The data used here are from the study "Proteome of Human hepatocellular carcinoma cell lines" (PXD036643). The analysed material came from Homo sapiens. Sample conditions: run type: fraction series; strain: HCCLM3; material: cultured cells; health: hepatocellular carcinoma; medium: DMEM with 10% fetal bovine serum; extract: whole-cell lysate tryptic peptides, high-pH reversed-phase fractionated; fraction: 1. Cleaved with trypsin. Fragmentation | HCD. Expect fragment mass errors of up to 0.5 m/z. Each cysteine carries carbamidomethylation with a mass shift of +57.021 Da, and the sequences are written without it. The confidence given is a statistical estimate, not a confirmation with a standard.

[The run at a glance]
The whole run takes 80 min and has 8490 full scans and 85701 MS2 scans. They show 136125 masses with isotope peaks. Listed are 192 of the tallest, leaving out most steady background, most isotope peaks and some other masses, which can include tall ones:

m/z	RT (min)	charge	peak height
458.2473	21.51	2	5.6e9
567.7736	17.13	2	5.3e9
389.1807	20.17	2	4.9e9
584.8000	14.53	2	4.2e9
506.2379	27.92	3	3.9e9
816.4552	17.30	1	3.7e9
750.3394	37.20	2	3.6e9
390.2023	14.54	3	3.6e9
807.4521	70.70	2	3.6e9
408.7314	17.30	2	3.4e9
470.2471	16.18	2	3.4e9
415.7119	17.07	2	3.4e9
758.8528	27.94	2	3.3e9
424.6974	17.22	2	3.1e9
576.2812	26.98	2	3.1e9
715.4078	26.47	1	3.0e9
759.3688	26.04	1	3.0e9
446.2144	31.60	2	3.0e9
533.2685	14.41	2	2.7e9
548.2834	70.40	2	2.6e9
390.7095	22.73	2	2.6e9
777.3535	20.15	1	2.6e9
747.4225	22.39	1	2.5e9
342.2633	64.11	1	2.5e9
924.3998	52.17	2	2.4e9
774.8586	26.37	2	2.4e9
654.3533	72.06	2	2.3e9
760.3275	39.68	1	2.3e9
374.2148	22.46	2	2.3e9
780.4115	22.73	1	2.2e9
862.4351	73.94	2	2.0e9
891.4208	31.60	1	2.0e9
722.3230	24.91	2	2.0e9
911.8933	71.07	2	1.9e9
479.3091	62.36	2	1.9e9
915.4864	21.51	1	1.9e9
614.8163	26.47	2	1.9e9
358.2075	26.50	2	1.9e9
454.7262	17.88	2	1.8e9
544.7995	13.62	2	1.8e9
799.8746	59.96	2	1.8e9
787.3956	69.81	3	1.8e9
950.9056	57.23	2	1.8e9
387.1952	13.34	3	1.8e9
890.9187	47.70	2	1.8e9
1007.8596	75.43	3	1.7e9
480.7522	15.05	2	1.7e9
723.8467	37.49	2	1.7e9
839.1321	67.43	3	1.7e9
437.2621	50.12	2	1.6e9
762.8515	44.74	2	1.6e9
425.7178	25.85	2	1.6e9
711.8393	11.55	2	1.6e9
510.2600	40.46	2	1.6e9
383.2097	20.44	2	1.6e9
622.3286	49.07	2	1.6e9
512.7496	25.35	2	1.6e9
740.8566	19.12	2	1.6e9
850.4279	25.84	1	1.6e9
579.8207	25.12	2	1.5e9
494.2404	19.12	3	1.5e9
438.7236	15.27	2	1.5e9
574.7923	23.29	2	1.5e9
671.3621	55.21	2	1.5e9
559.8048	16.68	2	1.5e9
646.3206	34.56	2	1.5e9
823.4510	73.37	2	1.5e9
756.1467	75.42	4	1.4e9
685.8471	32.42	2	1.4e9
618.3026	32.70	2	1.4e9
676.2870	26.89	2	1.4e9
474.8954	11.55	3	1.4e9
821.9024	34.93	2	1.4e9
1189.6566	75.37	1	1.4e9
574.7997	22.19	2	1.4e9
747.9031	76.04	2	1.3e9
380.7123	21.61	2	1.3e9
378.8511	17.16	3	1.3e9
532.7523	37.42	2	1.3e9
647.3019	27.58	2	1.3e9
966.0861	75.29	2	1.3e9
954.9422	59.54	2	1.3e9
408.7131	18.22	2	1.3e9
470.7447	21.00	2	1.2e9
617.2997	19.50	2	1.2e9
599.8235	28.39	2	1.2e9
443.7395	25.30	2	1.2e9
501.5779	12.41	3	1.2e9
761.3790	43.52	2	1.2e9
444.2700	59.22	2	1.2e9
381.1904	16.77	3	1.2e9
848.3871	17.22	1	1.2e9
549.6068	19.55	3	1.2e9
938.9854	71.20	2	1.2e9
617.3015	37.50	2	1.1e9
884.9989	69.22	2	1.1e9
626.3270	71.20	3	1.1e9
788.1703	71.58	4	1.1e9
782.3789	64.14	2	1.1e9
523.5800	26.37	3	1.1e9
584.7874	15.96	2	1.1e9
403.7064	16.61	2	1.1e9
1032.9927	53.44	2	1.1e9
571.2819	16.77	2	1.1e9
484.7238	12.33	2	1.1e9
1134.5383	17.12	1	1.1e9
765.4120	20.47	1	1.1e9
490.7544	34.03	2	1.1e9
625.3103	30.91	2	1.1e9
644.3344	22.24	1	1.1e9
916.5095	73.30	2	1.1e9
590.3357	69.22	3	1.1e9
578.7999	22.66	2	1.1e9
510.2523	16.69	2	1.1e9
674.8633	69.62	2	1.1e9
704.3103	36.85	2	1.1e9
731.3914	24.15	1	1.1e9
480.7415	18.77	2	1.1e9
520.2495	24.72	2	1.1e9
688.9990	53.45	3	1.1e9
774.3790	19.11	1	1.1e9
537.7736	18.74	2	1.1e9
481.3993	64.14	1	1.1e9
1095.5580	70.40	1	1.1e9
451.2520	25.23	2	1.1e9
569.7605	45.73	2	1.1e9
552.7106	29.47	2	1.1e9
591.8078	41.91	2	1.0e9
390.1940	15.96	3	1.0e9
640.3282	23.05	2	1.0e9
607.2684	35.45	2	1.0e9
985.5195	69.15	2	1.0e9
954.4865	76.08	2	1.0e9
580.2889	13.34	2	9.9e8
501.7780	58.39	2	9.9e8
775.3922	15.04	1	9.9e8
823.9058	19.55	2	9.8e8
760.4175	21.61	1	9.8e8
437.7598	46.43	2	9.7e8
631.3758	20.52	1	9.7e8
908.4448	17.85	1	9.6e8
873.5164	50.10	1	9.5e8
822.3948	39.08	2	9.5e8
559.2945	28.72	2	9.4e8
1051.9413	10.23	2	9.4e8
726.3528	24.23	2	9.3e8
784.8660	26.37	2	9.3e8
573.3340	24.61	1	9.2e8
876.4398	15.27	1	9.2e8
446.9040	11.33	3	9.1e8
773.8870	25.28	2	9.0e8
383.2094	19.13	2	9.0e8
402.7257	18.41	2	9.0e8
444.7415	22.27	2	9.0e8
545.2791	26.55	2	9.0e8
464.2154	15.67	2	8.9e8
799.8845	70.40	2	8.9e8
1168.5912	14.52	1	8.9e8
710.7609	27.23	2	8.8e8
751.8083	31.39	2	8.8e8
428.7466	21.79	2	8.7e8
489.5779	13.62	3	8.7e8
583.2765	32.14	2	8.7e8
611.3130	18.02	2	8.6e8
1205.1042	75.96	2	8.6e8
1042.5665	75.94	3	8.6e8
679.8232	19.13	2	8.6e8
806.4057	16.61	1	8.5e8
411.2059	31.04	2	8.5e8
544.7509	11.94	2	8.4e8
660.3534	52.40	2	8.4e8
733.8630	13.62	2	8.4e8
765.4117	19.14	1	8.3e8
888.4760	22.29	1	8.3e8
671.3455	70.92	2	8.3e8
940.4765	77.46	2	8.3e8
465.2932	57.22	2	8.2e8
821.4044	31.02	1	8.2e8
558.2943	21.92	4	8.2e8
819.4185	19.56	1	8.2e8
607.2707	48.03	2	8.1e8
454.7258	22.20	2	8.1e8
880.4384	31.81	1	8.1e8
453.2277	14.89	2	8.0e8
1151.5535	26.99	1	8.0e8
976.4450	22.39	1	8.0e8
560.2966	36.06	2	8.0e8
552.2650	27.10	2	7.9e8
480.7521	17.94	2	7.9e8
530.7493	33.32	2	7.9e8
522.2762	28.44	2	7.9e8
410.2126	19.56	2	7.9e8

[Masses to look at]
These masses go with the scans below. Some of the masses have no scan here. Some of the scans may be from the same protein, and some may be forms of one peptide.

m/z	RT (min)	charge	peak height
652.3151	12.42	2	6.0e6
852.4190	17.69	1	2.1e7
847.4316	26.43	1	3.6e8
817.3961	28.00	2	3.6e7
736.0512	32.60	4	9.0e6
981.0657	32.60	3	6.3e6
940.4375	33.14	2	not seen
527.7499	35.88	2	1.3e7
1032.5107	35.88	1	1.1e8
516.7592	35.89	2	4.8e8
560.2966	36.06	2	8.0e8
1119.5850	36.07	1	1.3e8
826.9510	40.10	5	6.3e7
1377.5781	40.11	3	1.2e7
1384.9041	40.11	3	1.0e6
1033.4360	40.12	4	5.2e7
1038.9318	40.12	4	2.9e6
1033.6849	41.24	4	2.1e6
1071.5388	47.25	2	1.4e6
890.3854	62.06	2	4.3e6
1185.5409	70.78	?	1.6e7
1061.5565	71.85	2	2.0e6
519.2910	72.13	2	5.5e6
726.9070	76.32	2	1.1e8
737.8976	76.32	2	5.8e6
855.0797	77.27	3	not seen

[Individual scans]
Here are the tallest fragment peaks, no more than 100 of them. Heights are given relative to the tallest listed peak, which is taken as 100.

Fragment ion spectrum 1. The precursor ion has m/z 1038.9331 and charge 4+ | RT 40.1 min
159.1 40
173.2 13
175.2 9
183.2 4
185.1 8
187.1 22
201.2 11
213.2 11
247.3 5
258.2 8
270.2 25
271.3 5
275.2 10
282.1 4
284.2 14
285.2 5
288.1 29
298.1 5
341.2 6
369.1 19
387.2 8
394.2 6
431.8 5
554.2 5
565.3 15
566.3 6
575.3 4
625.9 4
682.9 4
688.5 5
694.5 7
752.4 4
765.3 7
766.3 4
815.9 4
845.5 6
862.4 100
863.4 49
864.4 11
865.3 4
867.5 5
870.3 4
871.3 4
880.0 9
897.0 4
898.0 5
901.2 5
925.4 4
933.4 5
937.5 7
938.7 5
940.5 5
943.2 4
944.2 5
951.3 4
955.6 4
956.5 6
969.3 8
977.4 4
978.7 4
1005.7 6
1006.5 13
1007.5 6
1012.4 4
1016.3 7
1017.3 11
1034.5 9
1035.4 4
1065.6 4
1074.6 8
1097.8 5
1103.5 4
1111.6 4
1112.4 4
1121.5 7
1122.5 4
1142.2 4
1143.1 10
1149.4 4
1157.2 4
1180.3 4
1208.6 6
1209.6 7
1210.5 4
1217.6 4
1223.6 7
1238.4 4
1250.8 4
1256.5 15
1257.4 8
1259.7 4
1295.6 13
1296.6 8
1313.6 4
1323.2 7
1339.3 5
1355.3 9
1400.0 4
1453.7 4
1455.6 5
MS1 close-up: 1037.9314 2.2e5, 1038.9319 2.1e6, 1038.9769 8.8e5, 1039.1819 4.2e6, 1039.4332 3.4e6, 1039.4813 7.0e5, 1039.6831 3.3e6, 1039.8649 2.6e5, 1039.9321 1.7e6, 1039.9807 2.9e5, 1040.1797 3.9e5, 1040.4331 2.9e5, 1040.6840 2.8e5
Suggested sequence: SVTVVEDDEDEDGDDLLHHHHGSHCSSSGDPAEYNLR and a sodium ion in place of a proton (+21.982 Da), position not fixed by the fragments 0.90
From: Prelamin-A/C (LMNA, P02545)
Annotation: y1 175.2, y4 565.3, y6 765.3, y7 862.4, y8 977.4, y9 1034.5, y10 1121.5, y11 1208.6, y12 1295.6, y13 1455.6, y19(2+) 1074.6, y20(2+) 1143.1, y23(2+) 1313.6, b2 187.1, b4 387.2, b7 752.4, b10 1111.6, y10-H2O 1103.5, b4-H2O 369.1, a2 159.1, b3-H2O or y2-H2O 270.2, b3 or y2 288.1, y33(3+) or y22(2+) 1256.5, y4 13C 566.3, y6 13C 766.3, y7 13C 863.4, y9 13C 1035.4, b10 13C 1112.4, y10 13C 1122.5, y12 13C 1296.6

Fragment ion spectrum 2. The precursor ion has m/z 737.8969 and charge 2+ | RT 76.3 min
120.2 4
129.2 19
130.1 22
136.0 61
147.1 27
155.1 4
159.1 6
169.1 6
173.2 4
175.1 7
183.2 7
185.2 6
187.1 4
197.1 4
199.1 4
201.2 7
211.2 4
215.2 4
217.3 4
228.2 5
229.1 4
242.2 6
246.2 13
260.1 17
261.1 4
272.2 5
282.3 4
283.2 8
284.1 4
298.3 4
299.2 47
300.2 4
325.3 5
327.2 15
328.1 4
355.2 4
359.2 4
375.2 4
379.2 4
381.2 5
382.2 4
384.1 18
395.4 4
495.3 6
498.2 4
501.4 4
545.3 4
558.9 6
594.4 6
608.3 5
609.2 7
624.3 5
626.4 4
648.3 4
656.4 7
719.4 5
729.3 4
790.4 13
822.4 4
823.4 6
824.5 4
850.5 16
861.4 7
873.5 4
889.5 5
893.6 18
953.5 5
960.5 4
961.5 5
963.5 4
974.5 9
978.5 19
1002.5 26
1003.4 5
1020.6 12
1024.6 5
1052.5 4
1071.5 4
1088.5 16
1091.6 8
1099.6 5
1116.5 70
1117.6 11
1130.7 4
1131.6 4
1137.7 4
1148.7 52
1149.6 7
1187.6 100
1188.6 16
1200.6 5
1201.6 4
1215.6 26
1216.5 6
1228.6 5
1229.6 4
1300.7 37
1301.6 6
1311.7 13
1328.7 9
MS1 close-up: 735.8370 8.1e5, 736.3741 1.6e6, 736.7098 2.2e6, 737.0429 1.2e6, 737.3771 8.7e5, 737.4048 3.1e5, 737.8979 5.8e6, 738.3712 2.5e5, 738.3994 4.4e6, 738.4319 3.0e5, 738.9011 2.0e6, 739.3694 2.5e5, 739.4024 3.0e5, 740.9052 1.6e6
Suggested sequence: YYGLQILENVIK and a sodium ion in place of a proton (+21.982 Da), position not fixed by the fragments 0.90
From: Exportin-1 (XPO1, O14980)
Annotation: y1 147.1, y2 260.1, y3 359.2, y5 624.3, y7 850.5, y8 978.5, y9 1091.6, y10 1148.7, y11 1311.7, y11(2+) 656.4, b2 327.2, b3 384.1, b8 1002.5, b9 1116.5, b10 1215.6, b11 1328.7, y1-H2O 129.2, y1-NH3 130.1, y2-H2O 242.2, y6-H2O 719.4, y8-H2O 960.5, y8-NH3 961.5, y10-H2O 1130.7, b5-NH3 608.3, b9-NH3 1099.6, a2 299.2, a8 974.5, a9 1088.5, a10 1187.6, a11 1300.7, b8 13C 1003.4, b9 13C 1117.6, y10 13C 1149.6, b10 13C 1216.5

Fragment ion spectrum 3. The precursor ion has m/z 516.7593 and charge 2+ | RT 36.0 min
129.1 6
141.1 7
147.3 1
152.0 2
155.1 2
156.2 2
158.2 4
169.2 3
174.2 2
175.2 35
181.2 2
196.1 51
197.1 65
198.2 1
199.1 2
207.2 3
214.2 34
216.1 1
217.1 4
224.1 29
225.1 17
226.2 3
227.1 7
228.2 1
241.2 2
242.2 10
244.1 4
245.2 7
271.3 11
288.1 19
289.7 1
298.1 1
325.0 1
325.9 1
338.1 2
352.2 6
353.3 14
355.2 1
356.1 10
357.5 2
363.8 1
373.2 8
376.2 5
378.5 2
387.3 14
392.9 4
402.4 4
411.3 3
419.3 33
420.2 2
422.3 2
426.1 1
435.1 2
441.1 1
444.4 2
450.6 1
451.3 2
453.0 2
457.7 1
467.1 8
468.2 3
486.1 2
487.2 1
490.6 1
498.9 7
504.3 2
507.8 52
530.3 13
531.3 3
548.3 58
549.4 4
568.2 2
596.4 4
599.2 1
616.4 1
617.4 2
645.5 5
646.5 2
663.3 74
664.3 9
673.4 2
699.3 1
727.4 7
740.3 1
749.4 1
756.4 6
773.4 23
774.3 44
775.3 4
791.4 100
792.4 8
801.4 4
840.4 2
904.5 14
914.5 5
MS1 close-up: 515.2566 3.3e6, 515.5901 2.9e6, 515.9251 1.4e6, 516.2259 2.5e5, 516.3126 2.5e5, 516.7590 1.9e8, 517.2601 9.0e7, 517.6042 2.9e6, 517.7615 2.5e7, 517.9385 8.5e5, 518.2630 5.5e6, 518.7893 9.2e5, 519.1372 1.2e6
Suggested sequence: QLQDEMLR 0.99
From: Prelamin-A/C (LMNA, P02545)
Annotation: y1 175.2, y2 288.1, y3 419.3, y4 548.3, y5 663.3, y6 791.4, y7 904.5, b2 242.2, y1-NH3 158.2, y2-NH3 271.3, y4-H2O 530.3, y6-H2O 773.4, y6-NH3 774.3, y6-H2O(2+) 387.3, b2-H2O 224.1, b3-H2O 352.2, b3-NH3 353.3, b4-H2O 467.1, b6-H2O 727.4, a2 214.2, precursor-H2O(2+) 507.8, y3 13C 420.2, y4 13C 549.4, y5 13C 664.3, y6-NH3 13C 775.3, y6 13C 792.4

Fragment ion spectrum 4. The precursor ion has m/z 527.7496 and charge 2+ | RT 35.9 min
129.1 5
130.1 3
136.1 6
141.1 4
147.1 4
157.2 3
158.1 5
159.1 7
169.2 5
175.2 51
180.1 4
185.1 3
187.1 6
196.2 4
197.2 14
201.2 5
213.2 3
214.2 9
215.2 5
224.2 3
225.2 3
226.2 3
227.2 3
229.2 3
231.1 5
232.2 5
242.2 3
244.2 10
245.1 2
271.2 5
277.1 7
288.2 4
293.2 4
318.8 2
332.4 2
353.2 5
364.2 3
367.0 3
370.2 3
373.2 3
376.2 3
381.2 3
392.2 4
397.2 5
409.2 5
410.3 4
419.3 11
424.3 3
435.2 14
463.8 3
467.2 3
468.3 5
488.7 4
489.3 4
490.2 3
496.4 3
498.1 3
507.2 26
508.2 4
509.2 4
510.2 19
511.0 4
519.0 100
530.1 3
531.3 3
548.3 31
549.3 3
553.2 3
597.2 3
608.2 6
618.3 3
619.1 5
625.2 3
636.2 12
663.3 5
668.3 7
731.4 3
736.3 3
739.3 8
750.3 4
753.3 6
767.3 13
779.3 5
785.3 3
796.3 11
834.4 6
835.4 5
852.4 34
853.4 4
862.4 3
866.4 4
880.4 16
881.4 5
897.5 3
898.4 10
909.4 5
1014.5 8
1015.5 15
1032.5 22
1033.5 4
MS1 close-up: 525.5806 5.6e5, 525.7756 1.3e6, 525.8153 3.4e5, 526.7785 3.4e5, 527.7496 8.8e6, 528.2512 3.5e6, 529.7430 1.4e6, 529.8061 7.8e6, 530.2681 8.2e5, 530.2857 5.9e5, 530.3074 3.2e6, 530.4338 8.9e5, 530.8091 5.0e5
Suggested sequence: not identified

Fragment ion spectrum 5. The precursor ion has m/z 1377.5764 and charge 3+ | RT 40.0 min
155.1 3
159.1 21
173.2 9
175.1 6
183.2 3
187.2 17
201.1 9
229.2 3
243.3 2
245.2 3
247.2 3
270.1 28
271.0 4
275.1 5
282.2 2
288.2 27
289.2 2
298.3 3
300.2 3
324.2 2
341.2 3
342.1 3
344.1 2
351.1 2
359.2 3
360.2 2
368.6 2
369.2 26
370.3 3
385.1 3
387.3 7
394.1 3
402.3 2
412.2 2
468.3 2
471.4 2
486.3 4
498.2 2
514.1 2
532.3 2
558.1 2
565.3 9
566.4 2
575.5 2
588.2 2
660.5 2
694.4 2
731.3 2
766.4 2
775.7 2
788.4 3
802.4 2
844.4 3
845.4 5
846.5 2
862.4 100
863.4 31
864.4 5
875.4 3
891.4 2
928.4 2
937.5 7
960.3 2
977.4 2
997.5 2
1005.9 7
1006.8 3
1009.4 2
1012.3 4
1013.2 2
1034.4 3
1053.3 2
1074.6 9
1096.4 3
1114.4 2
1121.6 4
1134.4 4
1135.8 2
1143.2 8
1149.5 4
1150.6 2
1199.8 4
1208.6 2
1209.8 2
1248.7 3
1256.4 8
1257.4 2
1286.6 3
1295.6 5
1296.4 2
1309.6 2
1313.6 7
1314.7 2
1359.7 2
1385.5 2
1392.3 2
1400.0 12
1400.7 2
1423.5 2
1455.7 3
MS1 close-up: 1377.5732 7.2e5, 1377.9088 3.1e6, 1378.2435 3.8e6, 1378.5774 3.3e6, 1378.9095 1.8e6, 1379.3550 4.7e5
Compared with scan 1, this peptide measures about 22.00 Da lighter. Shared peaks include scan 1's y9, y10, y11, y12, y13, y19(2+), y20(2+) and y23(2+).
Suggested sequence: SVTVVEDDEDEDGDDLLHHHHGSHCSSSGDPAEYNLR 0.95
From: Prelamin-A/C (LMNA, P02545)
Annotation: y1 175.1, y3 402.3, y4 565.3, y7 862.4, y8 977.4, y9 1034.4, y10 1121.6, y11 1208.6, y12 1295.6, y13 1455.7, y17(2+) 937.5, y18(2+) 1005.9, y19(2+) 1074.6, y20(2+) 1143.2, y22(2+) 1256.4, y23(2+) 1313.6, y25(2+) 1400.0, b2 187.2, b4 387.3, b5 486.3, y7-H2O 844.4, b4-H2O 369.2, a2 159.1, a4 359.2, b3-H2O or y2-H2O 270.1, y2 or b3 288.2, b4-H2O 13C 370.3, y4 13C 566.4, y7 13C 863.4, y12 13C 1296.4

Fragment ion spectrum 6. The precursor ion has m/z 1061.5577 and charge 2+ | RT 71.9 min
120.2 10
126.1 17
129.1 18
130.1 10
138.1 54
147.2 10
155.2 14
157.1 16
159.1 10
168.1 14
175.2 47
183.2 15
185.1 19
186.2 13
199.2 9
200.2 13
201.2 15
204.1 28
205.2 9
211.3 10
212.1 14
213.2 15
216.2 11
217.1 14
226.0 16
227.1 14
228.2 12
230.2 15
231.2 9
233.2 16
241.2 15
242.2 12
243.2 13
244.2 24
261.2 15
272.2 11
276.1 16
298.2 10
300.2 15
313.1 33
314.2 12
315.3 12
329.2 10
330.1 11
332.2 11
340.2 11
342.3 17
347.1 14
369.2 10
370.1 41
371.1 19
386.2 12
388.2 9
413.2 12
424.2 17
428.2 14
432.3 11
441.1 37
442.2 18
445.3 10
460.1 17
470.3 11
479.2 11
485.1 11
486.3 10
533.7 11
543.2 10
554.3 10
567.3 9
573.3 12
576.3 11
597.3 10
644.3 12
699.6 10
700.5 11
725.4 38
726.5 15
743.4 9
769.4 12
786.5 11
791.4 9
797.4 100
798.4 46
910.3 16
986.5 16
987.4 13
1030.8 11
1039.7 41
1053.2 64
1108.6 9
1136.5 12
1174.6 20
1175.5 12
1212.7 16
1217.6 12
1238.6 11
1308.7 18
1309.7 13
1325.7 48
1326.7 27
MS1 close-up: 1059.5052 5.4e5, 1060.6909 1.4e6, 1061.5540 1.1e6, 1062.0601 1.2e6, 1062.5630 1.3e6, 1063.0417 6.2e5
Suggested sequence: IAQFLSDIPETVPLSTVNR, carrying a sodium ion in place of a proton (+21.982 Da) at an undetermined site 0.90
From: 3-ketoacyl-CoA thiolase, peroxisomal (ACAA1, P09110)
Annotation: y1 175.2, y3 388.2, y5 576.3, y7 786.5, y9 986.5, y11 1212.7, y12 1325.7, b2 185.1, b3 313.1, b5 573.3, b7 797.4, b8 910.3, b10 1136.5, y3-H2O 370.1, a4 432.3, a2 or y1-H2O 157.1, a7 or y7-NH3 769.4, Imm-F 120.2, b7 13C 798.4, y9 13C 987.4, y12 13C 1326.7

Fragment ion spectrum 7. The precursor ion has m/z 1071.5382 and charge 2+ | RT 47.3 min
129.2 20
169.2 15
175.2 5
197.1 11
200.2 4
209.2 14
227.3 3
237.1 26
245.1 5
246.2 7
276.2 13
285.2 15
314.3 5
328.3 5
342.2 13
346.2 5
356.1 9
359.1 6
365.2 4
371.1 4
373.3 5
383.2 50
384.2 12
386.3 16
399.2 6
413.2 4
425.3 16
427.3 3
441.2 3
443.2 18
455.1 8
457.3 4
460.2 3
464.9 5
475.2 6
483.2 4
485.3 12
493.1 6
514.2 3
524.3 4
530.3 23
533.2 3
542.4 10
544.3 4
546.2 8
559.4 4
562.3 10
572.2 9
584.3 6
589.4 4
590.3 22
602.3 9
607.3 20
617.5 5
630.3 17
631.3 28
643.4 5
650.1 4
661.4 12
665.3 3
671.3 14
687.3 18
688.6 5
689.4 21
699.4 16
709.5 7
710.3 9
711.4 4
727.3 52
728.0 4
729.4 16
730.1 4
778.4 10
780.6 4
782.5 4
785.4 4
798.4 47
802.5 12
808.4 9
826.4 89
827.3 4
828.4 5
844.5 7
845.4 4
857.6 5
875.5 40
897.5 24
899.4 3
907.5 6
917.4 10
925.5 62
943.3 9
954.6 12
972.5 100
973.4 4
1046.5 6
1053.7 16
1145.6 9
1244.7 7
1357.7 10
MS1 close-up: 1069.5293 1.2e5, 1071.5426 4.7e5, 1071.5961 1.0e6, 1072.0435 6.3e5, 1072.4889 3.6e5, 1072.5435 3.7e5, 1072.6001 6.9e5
Suggested sequence: MAKPEEVLVVEN[Deamidated]DQGEVVR 0.75; else anything else 0.25
From: Exportin-1 (XPO1, O14980), if the peptide is right
Annotation: y3 373.3, y5 559.4, y6 687.3, y7 802.5, y8 917.4, y9 1046.5, y10 1145.6, y11 1244.7, y12 1357.7, y4-NH3 485.3, y8-H2O 899.4, b3-NH3 314.3

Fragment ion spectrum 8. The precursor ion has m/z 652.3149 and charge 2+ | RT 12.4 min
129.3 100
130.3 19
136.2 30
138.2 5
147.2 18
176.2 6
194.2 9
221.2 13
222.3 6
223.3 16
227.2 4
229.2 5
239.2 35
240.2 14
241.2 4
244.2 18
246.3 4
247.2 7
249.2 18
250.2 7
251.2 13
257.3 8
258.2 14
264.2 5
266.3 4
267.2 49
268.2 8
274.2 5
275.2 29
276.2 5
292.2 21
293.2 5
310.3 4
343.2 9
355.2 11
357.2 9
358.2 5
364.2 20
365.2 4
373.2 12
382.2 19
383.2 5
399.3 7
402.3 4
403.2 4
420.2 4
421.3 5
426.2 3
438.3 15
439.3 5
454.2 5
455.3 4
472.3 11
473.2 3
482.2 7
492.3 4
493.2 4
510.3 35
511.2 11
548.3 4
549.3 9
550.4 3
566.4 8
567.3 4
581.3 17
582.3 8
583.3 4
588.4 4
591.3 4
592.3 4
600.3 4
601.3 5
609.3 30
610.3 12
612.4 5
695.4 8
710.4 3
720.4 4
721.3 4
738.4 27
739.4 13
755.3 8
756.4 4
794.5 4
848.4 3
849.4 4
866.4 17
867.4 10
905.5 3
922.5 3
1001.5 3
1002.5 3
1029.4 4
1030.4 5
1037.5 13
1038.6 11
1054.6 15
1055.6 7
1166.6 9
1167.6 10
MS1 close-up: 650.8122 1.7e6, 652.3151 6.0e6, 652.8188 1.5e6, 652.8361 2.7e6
Suggested sequence: HEDQVEQYKK 0.99
From: Prelamin-A/C (LMNA, P02545)
Annotation: y1 147.2, y2 275.2, y3 438.3, y4 566.4, y5 695.4, y6 794.5, y7 922.5, y8 1037.5, y9 1166.6, b2 267.2, b3 382.2, b4 510.3, b5 609.3, b6 738.4, b7 866.4, b8 1029.4, y2-H2O 257.3, y2-NH3 258.2, y3-NH3 421.3, y4-H2O 548.3, y4-NH3 549.3, y7-NH3 905.5, b2-H2O 249.2, b3-H2O 364.2, b4-H2O 492.3, b4-NH3 493.2, b5-H2O 591.3, b5-NH3 592.3, b6-H2O 720.4, b7-H2O 848.4, b7-NH3 849.4, a2 239.2, a4 482.2, a5 581.3, a6 710.4, a8 1001.5, y1-H2O or y2-H2O(2+) 129.3, Imm-Y 136.2, b3 13C 383.2, y3 13C 439.3, b4 13C 511.2, y4-NH3 13C 550.4, y4 13C 567.3, b5 13C 610.3, b6 13C 739.4, b7 13C 867.4, y8 13C 1038.6

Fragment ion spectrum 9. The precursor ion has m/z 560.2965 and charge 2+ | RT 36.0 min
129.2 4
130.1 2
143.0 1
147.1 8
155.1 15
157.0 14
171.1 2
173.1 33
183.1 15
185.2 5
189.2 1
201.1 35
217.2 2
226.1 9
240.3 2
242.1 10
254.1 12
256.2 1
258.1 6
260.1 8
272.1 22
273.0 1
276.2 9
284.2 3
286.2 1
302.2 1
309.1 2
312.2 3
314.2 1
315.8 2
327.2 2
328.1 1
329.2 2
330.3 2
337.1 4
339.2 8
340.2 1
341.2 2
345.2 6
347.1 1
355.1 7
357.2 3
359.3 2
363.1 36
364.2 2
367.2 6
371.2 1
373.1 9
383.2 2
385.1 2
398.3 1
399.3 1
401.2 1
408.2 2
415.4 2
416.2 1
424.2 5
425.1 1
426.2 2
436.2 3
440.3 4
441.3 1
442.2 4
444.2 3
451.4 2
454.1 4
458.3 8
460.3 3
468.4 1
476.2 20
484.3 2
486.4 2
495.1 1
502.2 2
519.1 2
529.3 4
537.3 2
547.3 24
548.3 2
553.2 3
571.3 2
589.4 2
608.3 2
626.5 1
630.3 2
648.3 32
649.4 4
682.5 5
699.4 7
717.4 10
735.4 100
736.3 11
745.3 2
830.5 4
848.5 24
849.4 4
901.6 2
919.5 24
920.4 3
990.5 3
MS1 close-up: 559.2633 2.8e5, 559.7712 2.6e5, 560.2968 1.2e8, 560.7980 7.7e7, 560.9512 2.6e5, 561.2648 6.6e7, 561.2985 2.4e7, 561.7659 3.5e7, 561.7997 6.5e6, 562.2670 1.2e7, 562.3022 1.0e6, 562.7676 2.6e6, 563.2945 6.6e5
Suggested sequence: EAALSTALSEK 0.99
From: Prelamin-A/C (LMNA, P02545)
Annotation: y1 147.1, y2 276.2, y3 363.1, y4 476.2, y5 547.3, y6 648.3, y7 735.4, y8 848.5, y9 919.5, y9(2+) 460.3, y10 990.5, b2 201.1, b3 272.1, y1-H2O 129.2, y2-H2O 258.1, y3-H2O 345.2, y4-H2O 458.3, y5-H2O 529.3, y6-H2O 630.3, y7-H2O 717.4, y8-H2O 830.5, y9-H2O 901.6, b2-H2O 183.1, b3-H2O 254.1, b4-H2O 367.2, b5-H2O 454.1, a2 173.1, a4 357.2, a5 444.2, y3 13C 364.2, y5 13C 548.3, y6 13C 649.4, y7 13C 736.3, y8 13C 849.4, y9 13C 920.4

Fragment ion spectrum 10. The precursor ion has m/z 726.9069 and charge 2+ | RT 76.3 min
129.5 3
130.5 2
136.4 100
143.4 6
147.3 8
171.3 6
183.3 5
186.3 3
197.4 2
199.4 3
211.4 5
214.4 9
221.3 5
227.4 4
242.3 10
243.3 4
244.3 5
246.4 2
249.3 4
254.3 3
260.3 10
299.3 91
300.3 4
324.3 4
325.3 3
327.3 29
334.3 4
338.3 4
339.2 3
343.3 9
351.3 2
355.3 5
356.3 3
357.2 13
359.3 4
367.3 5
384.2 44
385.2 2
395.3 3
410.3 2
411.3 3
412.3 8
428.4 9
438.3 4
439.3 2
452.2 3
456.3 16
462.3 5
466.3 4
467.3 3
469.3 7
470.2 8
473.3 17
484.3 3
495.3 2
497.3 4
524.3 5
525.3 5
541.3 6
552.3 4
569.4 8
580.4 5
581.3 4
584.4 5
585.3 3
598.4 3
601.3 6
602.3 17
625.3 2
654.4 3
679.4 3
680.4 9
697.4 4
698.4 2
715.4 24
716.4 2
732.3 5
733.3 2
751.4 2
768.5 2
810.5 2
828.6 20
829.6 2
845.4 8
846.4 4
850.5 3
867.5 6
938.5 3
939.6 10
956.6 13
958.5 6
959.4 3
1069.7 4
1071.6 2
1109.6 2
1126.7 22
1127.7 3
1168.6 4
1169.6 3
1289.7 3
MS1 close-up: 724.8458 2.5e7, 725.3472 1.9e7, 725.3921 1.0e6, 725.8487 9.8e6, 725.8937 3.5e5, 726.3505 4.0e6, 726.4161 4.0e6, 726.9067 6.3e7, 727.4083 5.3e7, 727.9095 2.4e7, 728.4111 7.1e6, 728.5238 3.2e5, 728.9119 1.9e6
Against scan 2, this peptide measures about 21.98 Da lighter. Recurring here: that scan's b2, b3, y1, y2 and y3. Shifted by that mass: scan 2's y5 to 602.3, y7 to 828.6, y8 to 956.6, y9 to 1069.7, y10 to 1126.7.
Suggested sequence: YYGLQILENVIK 0.99
From: Exportin-1 (XPO1, O14980)
Annotation: y1 147.3, y2 260.3, y3 359.3, y4 473.3, y5 602.3, y6 715.4, y7 828.6, y8 956.6, y9 1069.7, y10 1126.7, b2 327.3, b3 384.2, b4 497.3, b5 625.3, y2-H2O 242.3, y4-NH3 456.3, y5-H2O 584.4, y6-H2O 697.4, y7-H2O 810.5, y8-H2O 938.5, y8-NH3 939.6, y10-NH3 1109.6, a2 299.3, a4 469.3, b3 13C 385.2, y6 13C 716.4, y7 13C 829.6, y10 13C 1127.7

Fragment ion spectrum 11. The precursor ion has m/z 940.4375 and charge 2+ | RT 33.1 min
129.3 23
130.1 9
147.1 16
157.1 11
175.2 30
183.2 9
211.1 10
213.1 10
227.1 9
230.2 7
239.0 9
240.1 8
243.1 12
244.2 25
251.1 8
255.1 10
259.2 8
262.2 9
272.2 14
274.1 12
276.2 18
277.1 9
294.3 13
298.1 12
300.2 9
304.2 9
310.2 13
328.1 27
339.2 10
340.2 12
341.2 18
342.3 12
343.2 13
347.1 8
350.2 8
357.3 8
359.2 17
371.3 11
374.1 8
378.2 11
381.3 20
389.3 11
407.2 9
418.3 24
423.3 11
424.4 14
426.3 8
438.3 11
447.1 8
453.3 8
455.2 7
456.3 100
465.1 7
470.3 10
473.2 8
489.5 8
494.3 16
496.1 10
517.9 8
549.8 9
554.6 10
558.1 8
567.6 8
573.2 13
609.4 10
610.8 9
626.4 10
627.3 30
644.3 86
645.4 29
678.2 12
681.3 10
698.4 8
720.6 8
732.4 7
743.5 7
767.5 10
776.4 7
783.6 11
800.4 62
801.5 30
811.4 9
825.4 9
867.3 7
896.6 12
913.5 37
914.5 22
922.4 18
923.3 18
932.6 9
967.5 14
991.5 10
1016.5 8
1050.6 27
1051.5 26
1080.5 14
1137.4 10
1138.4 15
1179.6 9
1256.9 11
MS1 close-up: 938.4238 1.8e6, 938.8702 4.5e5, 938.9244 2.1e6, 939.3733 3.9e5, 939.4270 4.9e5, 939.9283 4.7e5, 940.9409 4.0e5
Suggested sequence: VGVDSDQEHLGVPENER 0.99
From: Sodium/hydrogen exchanger 6 (SLC9A6, Q92581)
Annotation: y1 175.2, y2 304.2, y3 418.3, y5 644.3, y6 743.5, y7 800.4, y8 913.5, y9 1050.6, y10 1179.6, b2 157.1, b4 371.3, b6 573.2, b9 967.5, b10 1080.5, y5-H2O 626.4, y5-NH3 627.3, a4 343.2, y5 13C 645.4, y7 13C 801.5, y8 13C 914.5

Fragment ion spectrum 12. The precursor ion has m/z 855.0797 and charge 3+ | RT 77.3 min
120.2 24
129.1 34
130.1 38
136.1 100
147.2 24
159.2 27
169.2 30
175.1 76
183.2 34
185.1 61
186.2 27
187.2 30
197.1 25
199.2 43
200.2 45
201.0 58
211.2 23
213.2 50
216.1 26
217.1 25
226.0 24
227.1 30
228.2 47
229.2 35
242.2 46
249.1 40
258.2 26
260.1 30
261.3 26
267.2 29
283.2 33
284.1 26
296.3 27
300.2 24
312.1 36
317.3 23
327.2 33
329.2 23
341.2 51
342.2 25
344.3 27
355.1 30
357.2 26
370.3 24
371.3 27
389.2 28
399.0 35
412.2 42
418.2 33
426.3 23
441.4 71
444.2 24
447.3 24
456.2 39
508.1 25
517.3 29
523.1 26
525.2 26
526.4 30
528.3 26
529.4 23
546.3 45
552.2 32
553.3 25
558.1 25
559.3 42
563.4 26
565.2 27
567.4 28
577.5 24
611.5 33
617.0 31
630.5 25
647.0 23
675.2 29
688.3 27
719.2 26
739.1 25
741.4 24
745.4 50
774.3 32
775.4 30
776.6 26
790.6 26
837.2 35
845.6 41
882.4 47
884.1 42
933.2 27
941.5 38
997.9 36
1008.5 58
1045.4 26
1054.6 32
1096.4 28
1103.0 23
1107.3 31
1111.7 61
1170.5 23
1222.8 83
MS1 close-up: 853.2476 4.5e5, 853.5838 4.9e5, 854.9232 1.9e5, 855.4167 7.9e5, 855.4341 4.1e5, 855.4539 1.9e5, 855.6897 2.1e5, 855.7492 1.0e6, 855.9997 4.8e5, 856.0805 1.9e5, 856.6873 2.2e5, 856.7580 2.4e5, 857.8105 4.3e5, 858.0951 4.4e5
Suggested sequence: LDINLLDNVVNCLYHGEGAQQR + a sodium ion in place of a proton (+21.982 Da) (site open) 0.90
From: Exportin-1 (XPO1, O14980)
Annotation: y1 175.1, y3(2+) 216.1, y5 559.3, y6 688.3, y7 745.4, y8 882.4, y9 1045.4, y16(2+) 941.5, y17(2+) 997.9, y18(2+) 1054.6, y19(2+) 1111.7, b4 456.2, a2 201.0, Imm-Y 136.1

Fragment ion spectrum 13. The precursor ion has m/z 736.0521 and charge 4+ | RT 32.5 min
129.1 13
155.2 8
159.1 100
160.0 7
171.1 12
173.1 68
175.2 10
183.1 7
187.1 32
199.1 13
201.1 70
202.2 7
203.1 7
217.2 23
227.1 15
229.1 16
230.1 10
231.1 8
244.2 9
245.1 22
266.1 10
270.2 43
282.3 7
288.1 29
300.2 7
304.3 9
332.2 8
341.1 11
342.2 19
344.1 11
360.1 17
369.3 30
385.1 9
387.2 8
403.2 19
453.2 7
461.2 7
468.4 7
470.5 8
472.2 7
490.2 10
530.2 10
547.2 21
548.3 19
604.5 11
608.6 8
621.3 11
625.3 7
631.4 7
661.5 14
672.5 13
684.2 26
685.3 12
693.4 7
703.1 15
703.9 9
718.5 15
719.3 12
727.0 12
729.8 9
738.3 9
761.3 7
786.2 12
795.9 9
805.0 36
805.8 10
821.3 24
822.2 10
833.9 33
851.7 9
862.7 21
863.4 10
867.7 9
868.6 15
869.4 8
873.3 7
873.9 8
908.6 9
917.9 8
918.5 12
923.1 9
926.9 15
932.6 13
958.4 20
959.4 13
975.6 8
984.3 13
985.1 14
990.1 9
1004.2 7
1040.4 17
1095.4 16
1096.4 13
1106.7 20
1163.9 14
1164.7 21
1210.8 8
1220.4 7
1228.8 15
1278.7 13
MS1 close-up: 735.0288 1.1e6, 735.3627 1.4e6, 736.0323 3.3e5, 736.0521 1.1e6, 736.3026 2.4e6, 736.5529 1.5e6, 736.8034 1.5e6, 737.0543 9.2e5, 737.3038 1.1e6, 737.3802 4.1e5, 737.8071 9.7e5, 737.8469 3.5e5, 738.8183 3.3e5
Compared with scan 5, this peptide measures about 1189.53 Da lighter. Recurring here: scan 5's b2 and b4. Shifted by that mass, divided by the ion's charge: that scan's y13 to 266.1 (y2 here), y22(2+) to 661.5 (y11(2+) here), y25(2+) to 805.0 (y14(2+) here).
Suggested sequence: SVTVVEDDEDEDGDDLLHHHHGSHCS 0.99
From: Prelamin-A/C (LMNA, P02545)
Annotation: y2 266.1, y3 403.2, y4 490.2, y5 547.2, y6 684.2, y7 821.3, y8 958.4, y9 1095.4, y11(2+) 661.5, y14(2+) 805.0, y15(2+) 862.7, y16(2+) 926.9, y17(2+) 984.3, y19(2+) 1106.7, y20(2+) 1163.9, b2 187.1, b3 288.1, b4 387.2, y3-H2O 385.1, y4-H2O 472.2, y16-H2O(2+) 917.9, y17-H2O(2+) 975.6, b3-H2O 270.2, b5-H2O 468.4, a2 159.1, y6 13C 685.3, y7 13C 822.2, y8 13C 959.4, y9 13C 1096.4

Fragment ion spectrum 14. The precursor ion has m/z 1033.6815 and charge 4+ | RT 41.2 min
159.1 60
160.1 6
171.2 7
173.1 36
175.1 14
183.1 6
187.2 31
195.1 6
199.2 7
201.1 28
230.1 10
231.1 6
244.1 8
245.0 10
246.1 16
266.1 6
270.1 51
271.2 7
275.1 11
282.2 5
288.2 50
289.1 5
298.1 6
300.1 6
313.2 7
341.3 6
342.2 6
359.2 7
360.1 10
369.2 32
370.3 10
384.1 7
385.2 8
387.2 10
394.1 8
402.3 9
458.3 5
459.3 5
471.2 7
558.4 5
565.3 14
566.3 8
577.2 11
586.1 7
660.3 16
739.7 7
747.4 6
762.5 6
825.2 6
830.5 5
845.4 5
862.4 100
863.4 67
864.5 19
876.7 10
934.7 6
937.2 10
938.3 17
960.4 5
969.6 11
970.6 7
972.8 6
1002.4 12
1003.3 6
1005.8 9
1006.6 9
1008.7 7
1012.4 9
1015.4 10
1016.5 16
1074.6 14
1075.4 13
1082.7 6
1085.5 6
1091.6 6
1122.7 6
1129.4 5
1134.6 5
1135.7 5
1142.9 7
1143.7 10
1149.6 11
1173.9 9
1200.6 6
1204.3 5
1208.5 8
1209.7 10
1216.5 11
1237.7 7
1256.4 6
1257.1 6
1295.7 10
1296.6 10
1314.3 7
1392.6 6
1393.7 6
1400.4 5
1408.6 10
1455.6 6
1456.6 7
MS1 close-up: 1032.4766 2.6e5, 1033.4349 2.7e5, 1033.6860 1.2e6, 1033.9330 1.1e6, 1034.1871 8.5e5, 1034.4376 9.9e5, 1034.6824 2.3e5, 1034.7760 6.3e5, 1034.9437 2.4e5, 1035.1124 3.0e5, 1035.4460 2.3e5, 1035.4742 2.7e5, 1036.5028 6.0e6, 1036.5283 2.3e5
Suggested sequence: SVTVVEDDEDEDGDDLLHHHHGSHCSSSGDPAEYN[Deamidated]LR 0.20; else SVTVVEDDEDEDGDDLLHHHHGSHCSSSGDPAEYNLR isolated at M+1 0.15; else anything else 0.65
A deamidated peptide is hard to tell from a heavier isotope of the unmodified one.
From: Prelamin-A/C (LMNA, P02545), if the peptide is right
Annotation, assuming the first: y1 175.1, y4 566.3, y7 863.4, y12 1296.6, y13 1456.6, y18(2+) 1006.6, y20(2+) 1143.7, y23(3+) 876.7, y27(3+) 1015.4, b2 187.2, b4 387.2, b20(2+) 1129.4, y3-H2O 385.2, b4-H2O 369.2, a2 159.1, a4 359.2, a5 458.3, b3-H2O or y2-H2O 270.1, y2 or b3 288.2, b4-H2O 13C 370.3, y7 13C 864.5

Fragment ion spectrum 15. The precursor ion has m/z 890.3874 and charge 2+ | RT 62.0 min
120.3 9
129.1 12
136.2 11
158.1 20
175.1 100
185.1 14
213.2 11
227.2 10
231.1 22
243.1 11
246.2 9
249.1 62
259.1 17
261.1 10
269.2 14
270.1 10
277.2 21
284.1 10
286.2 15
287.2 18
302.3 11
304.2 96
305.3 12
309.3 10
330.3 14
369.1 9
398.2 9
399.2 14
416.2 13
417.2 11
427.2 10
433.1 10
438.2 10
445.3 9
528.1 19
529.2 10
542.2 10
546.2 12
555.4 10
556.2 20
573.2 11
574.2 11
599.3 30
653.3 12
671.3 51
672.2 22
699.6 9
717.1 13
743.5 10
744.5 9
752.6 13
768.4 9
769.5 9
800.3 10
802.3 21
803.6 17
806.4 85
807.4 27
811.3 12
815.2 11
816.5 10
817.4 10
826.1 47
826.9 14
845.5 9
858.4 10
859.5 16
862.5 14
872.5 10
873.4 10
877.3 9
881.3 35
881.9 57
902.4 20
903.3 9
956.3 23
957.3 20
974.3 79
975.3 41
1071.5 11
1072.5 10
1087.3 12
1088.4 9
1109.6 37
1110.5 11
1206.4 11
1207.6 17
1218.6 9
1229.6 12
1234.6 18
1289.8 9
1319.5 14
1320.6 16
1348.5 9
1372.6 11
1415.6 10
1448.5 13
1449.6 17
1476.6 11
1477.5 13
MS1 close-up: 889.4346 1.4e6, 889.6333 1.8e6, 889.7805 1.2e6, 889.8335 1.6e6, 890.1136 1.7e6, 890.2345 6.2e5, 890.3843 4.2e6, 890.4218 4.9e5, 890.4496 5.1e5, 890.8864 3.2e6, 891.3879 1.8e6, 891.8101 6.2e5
Suggested sequence: EFAGEDTSDLFLEER, carrying a sodium ion in place of a proton (+21.982 Da) at an undetermined site 0.90
From: Exportin-1 (XPO1, O14980)
Annotation: y1 175.1, y2 304.2, y6 806.4, y9 1109.6, y9(2+) 555.4, y14(2+) 826.1, b2 277.2, b5 556.2, b6 671.3, b9 974.3, b10 1087.3, b11 1234.6, b13 1476.6, y1-NH3 158.1, y2-H2O 286.2, y2-NH3 287.2, y3-NH3 416.2, y12-NH3 1415.6, b2-H2O 259.1, b6-H2O 653.3, b9-H2O 956.3, a2 249.1, precursor-H2O(2+) 881.3, b6 13C 672.2, y6 13C 807.4, b9 13C 975.3, b10 13C 1088.4, y9 13C 1110.5

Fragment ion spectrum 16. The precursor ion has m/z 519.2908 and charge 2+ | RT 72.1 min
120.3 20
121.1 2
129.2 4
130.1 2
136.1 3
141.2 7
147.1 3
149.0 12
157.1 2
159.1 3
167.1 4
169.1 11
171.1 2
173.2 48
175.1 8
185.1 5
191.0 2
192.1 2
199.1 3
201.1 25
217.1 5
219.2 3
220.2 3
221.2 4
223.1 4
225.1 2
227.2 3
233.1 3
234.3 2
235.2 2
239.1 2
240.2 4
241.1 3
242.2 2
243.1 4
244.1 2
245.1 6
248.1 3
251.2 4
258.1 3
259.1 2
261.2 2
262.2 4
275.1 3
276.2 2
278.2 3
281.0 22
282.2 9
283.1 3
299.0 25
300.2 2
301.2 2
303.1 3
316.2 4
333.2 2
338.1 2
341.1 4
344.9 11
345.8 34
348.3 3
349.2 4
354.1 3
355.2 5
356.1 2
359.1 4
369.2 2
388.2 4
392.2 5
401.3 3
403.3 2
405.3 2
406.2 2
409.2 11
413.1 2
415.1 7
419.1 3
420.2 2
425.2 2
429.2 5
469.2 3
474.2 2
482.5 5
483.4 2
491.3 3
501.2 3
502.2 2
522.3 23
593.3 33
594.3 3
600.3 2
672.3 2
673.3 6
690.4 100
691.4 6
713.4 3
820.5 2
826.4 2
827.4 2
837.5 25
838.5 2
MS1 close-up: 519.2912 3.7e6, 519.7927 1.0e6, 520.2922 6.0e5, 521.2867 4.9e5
Suggested sequence: SLFPALFSR 0.99
From: Multiple inositol polyphosphate phosphatase 1 (MINPP1, Q9UNW1)
Annotation: y1 175.1, y2 262.2, y3 409.2, y4 522.3, y5 593.3, y6 690.4, y6(2+) 345.8, y7 837.5, b2 201.1, b3 348.3, y1-H2O 157.1, y2-NH3 245.1, y3-NH3 392.2, y6-H2O 672.3, a2 173.2, Imm-F 120.3, y5 13C 594.3, y6 13C 691.4, y7 13C 838.5

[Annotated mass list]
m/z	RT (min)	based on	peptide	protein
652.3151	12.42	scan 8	HEDQVEQYKK	LMNA
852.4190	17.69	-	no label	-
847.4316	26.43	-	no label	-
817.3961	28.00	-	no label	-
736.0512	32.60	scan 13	SVTVVEDDEDEDGDDLLHHHHGSHCS	LMNA
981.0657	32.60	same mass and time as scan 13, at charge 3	SVTVVEDDEDEDGDDLLHHHHGSHCS	LMNA
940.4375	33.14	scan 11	VGVDSDQEHLGVPENER	SLC9A6
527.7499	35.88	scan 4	no label	-
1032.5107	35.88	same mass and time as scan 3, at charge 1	QLQDEMLR	LMNA
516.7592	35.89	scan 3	QLQDEMLR	LMNA
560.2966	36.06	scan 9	EAALSTALSEK	LMNA
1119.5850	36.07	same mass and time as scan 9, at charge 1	EAALSTALSEK	LMNA
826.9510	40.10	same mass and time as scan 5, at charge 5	SVTVVEDDEDEDGDDLLHHHHGSHCSSSGDPAEYNLR	LMNA
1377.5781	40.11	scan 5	SVTVVEDDEDEDGDDLLHHHHGSHCSSSGDPAEYNLR	LMNA
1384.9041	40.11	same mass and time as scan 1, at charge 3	SVTVVEDDEDEDGDDLLHHHHGSHCSSSGDPAEYNLR plus a sodium ion in place of a proton (+21.982 Da), site not determined	LMNA
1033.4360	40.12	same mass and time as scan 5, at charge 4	SVTVVEDDEDEDGDDLLHHHHGSHCSSSGDPAEYNLR	LMNA
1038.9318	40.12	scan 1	SVTVVEDDEDEDGDDLLHHHHGSHCSSSGDPAEYNLR + a sodium ion in place of a proton (+21.982 Da) (site open)	LMNA
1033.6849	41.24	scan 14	SVTVVEDDEDEDGDDLLHHHHGSHCSSSGDPAEYN[Deamidated]LR (only a guess)	LMNA, if the peptide is right
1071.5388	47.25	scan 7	MAKPEEVLVVEN[Deamidated]DQGEVVR (uncertain)	XPO1, if the peptide is right
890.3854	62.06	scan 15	EFAGEDTSDLFLEER and a sodium ion in place of a proton (+21.982 Da), position not fixed by the fragments	XPO1
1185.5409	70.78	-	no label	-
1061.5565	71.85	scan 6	IAQFLSDIPETVPLSTVNR plus a sodium ion in place of a proton (+21.982 Da), site not determined	ACAA1
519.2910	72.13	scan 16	SLFPALFSR	MINPP1
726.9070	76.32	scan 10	YYGLQILENVIK	XPO1
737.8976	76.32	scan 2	YYGLQILENVIK, carrying a sodium ion in place of a proton (+21.982 Da) at an undetermined site	XPO1
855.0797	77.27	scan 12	LDINLLDNVVNCLYHGEGAQQR plus a sodium ion in place of a proton (+21.982 Da), site not determined	XPO1

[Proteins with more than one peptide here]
- Scans 1, 3, 5, 8, 9 and 13: 5 peptides of Prelamin-A/C (LMNA, P02545). These scans cover residues 145-155, 182-189, 252-261 and 546-582 of its 664 residues. Scan 14 may belong here too.
- Scans 2, 10, 12 and 15: 3 peptides of Exportin-1 (XPO1, O14980). These scans cover residues 23-44, 77-88 and 1024-1038 of its 1071 residues. Scan 7 may belong here too.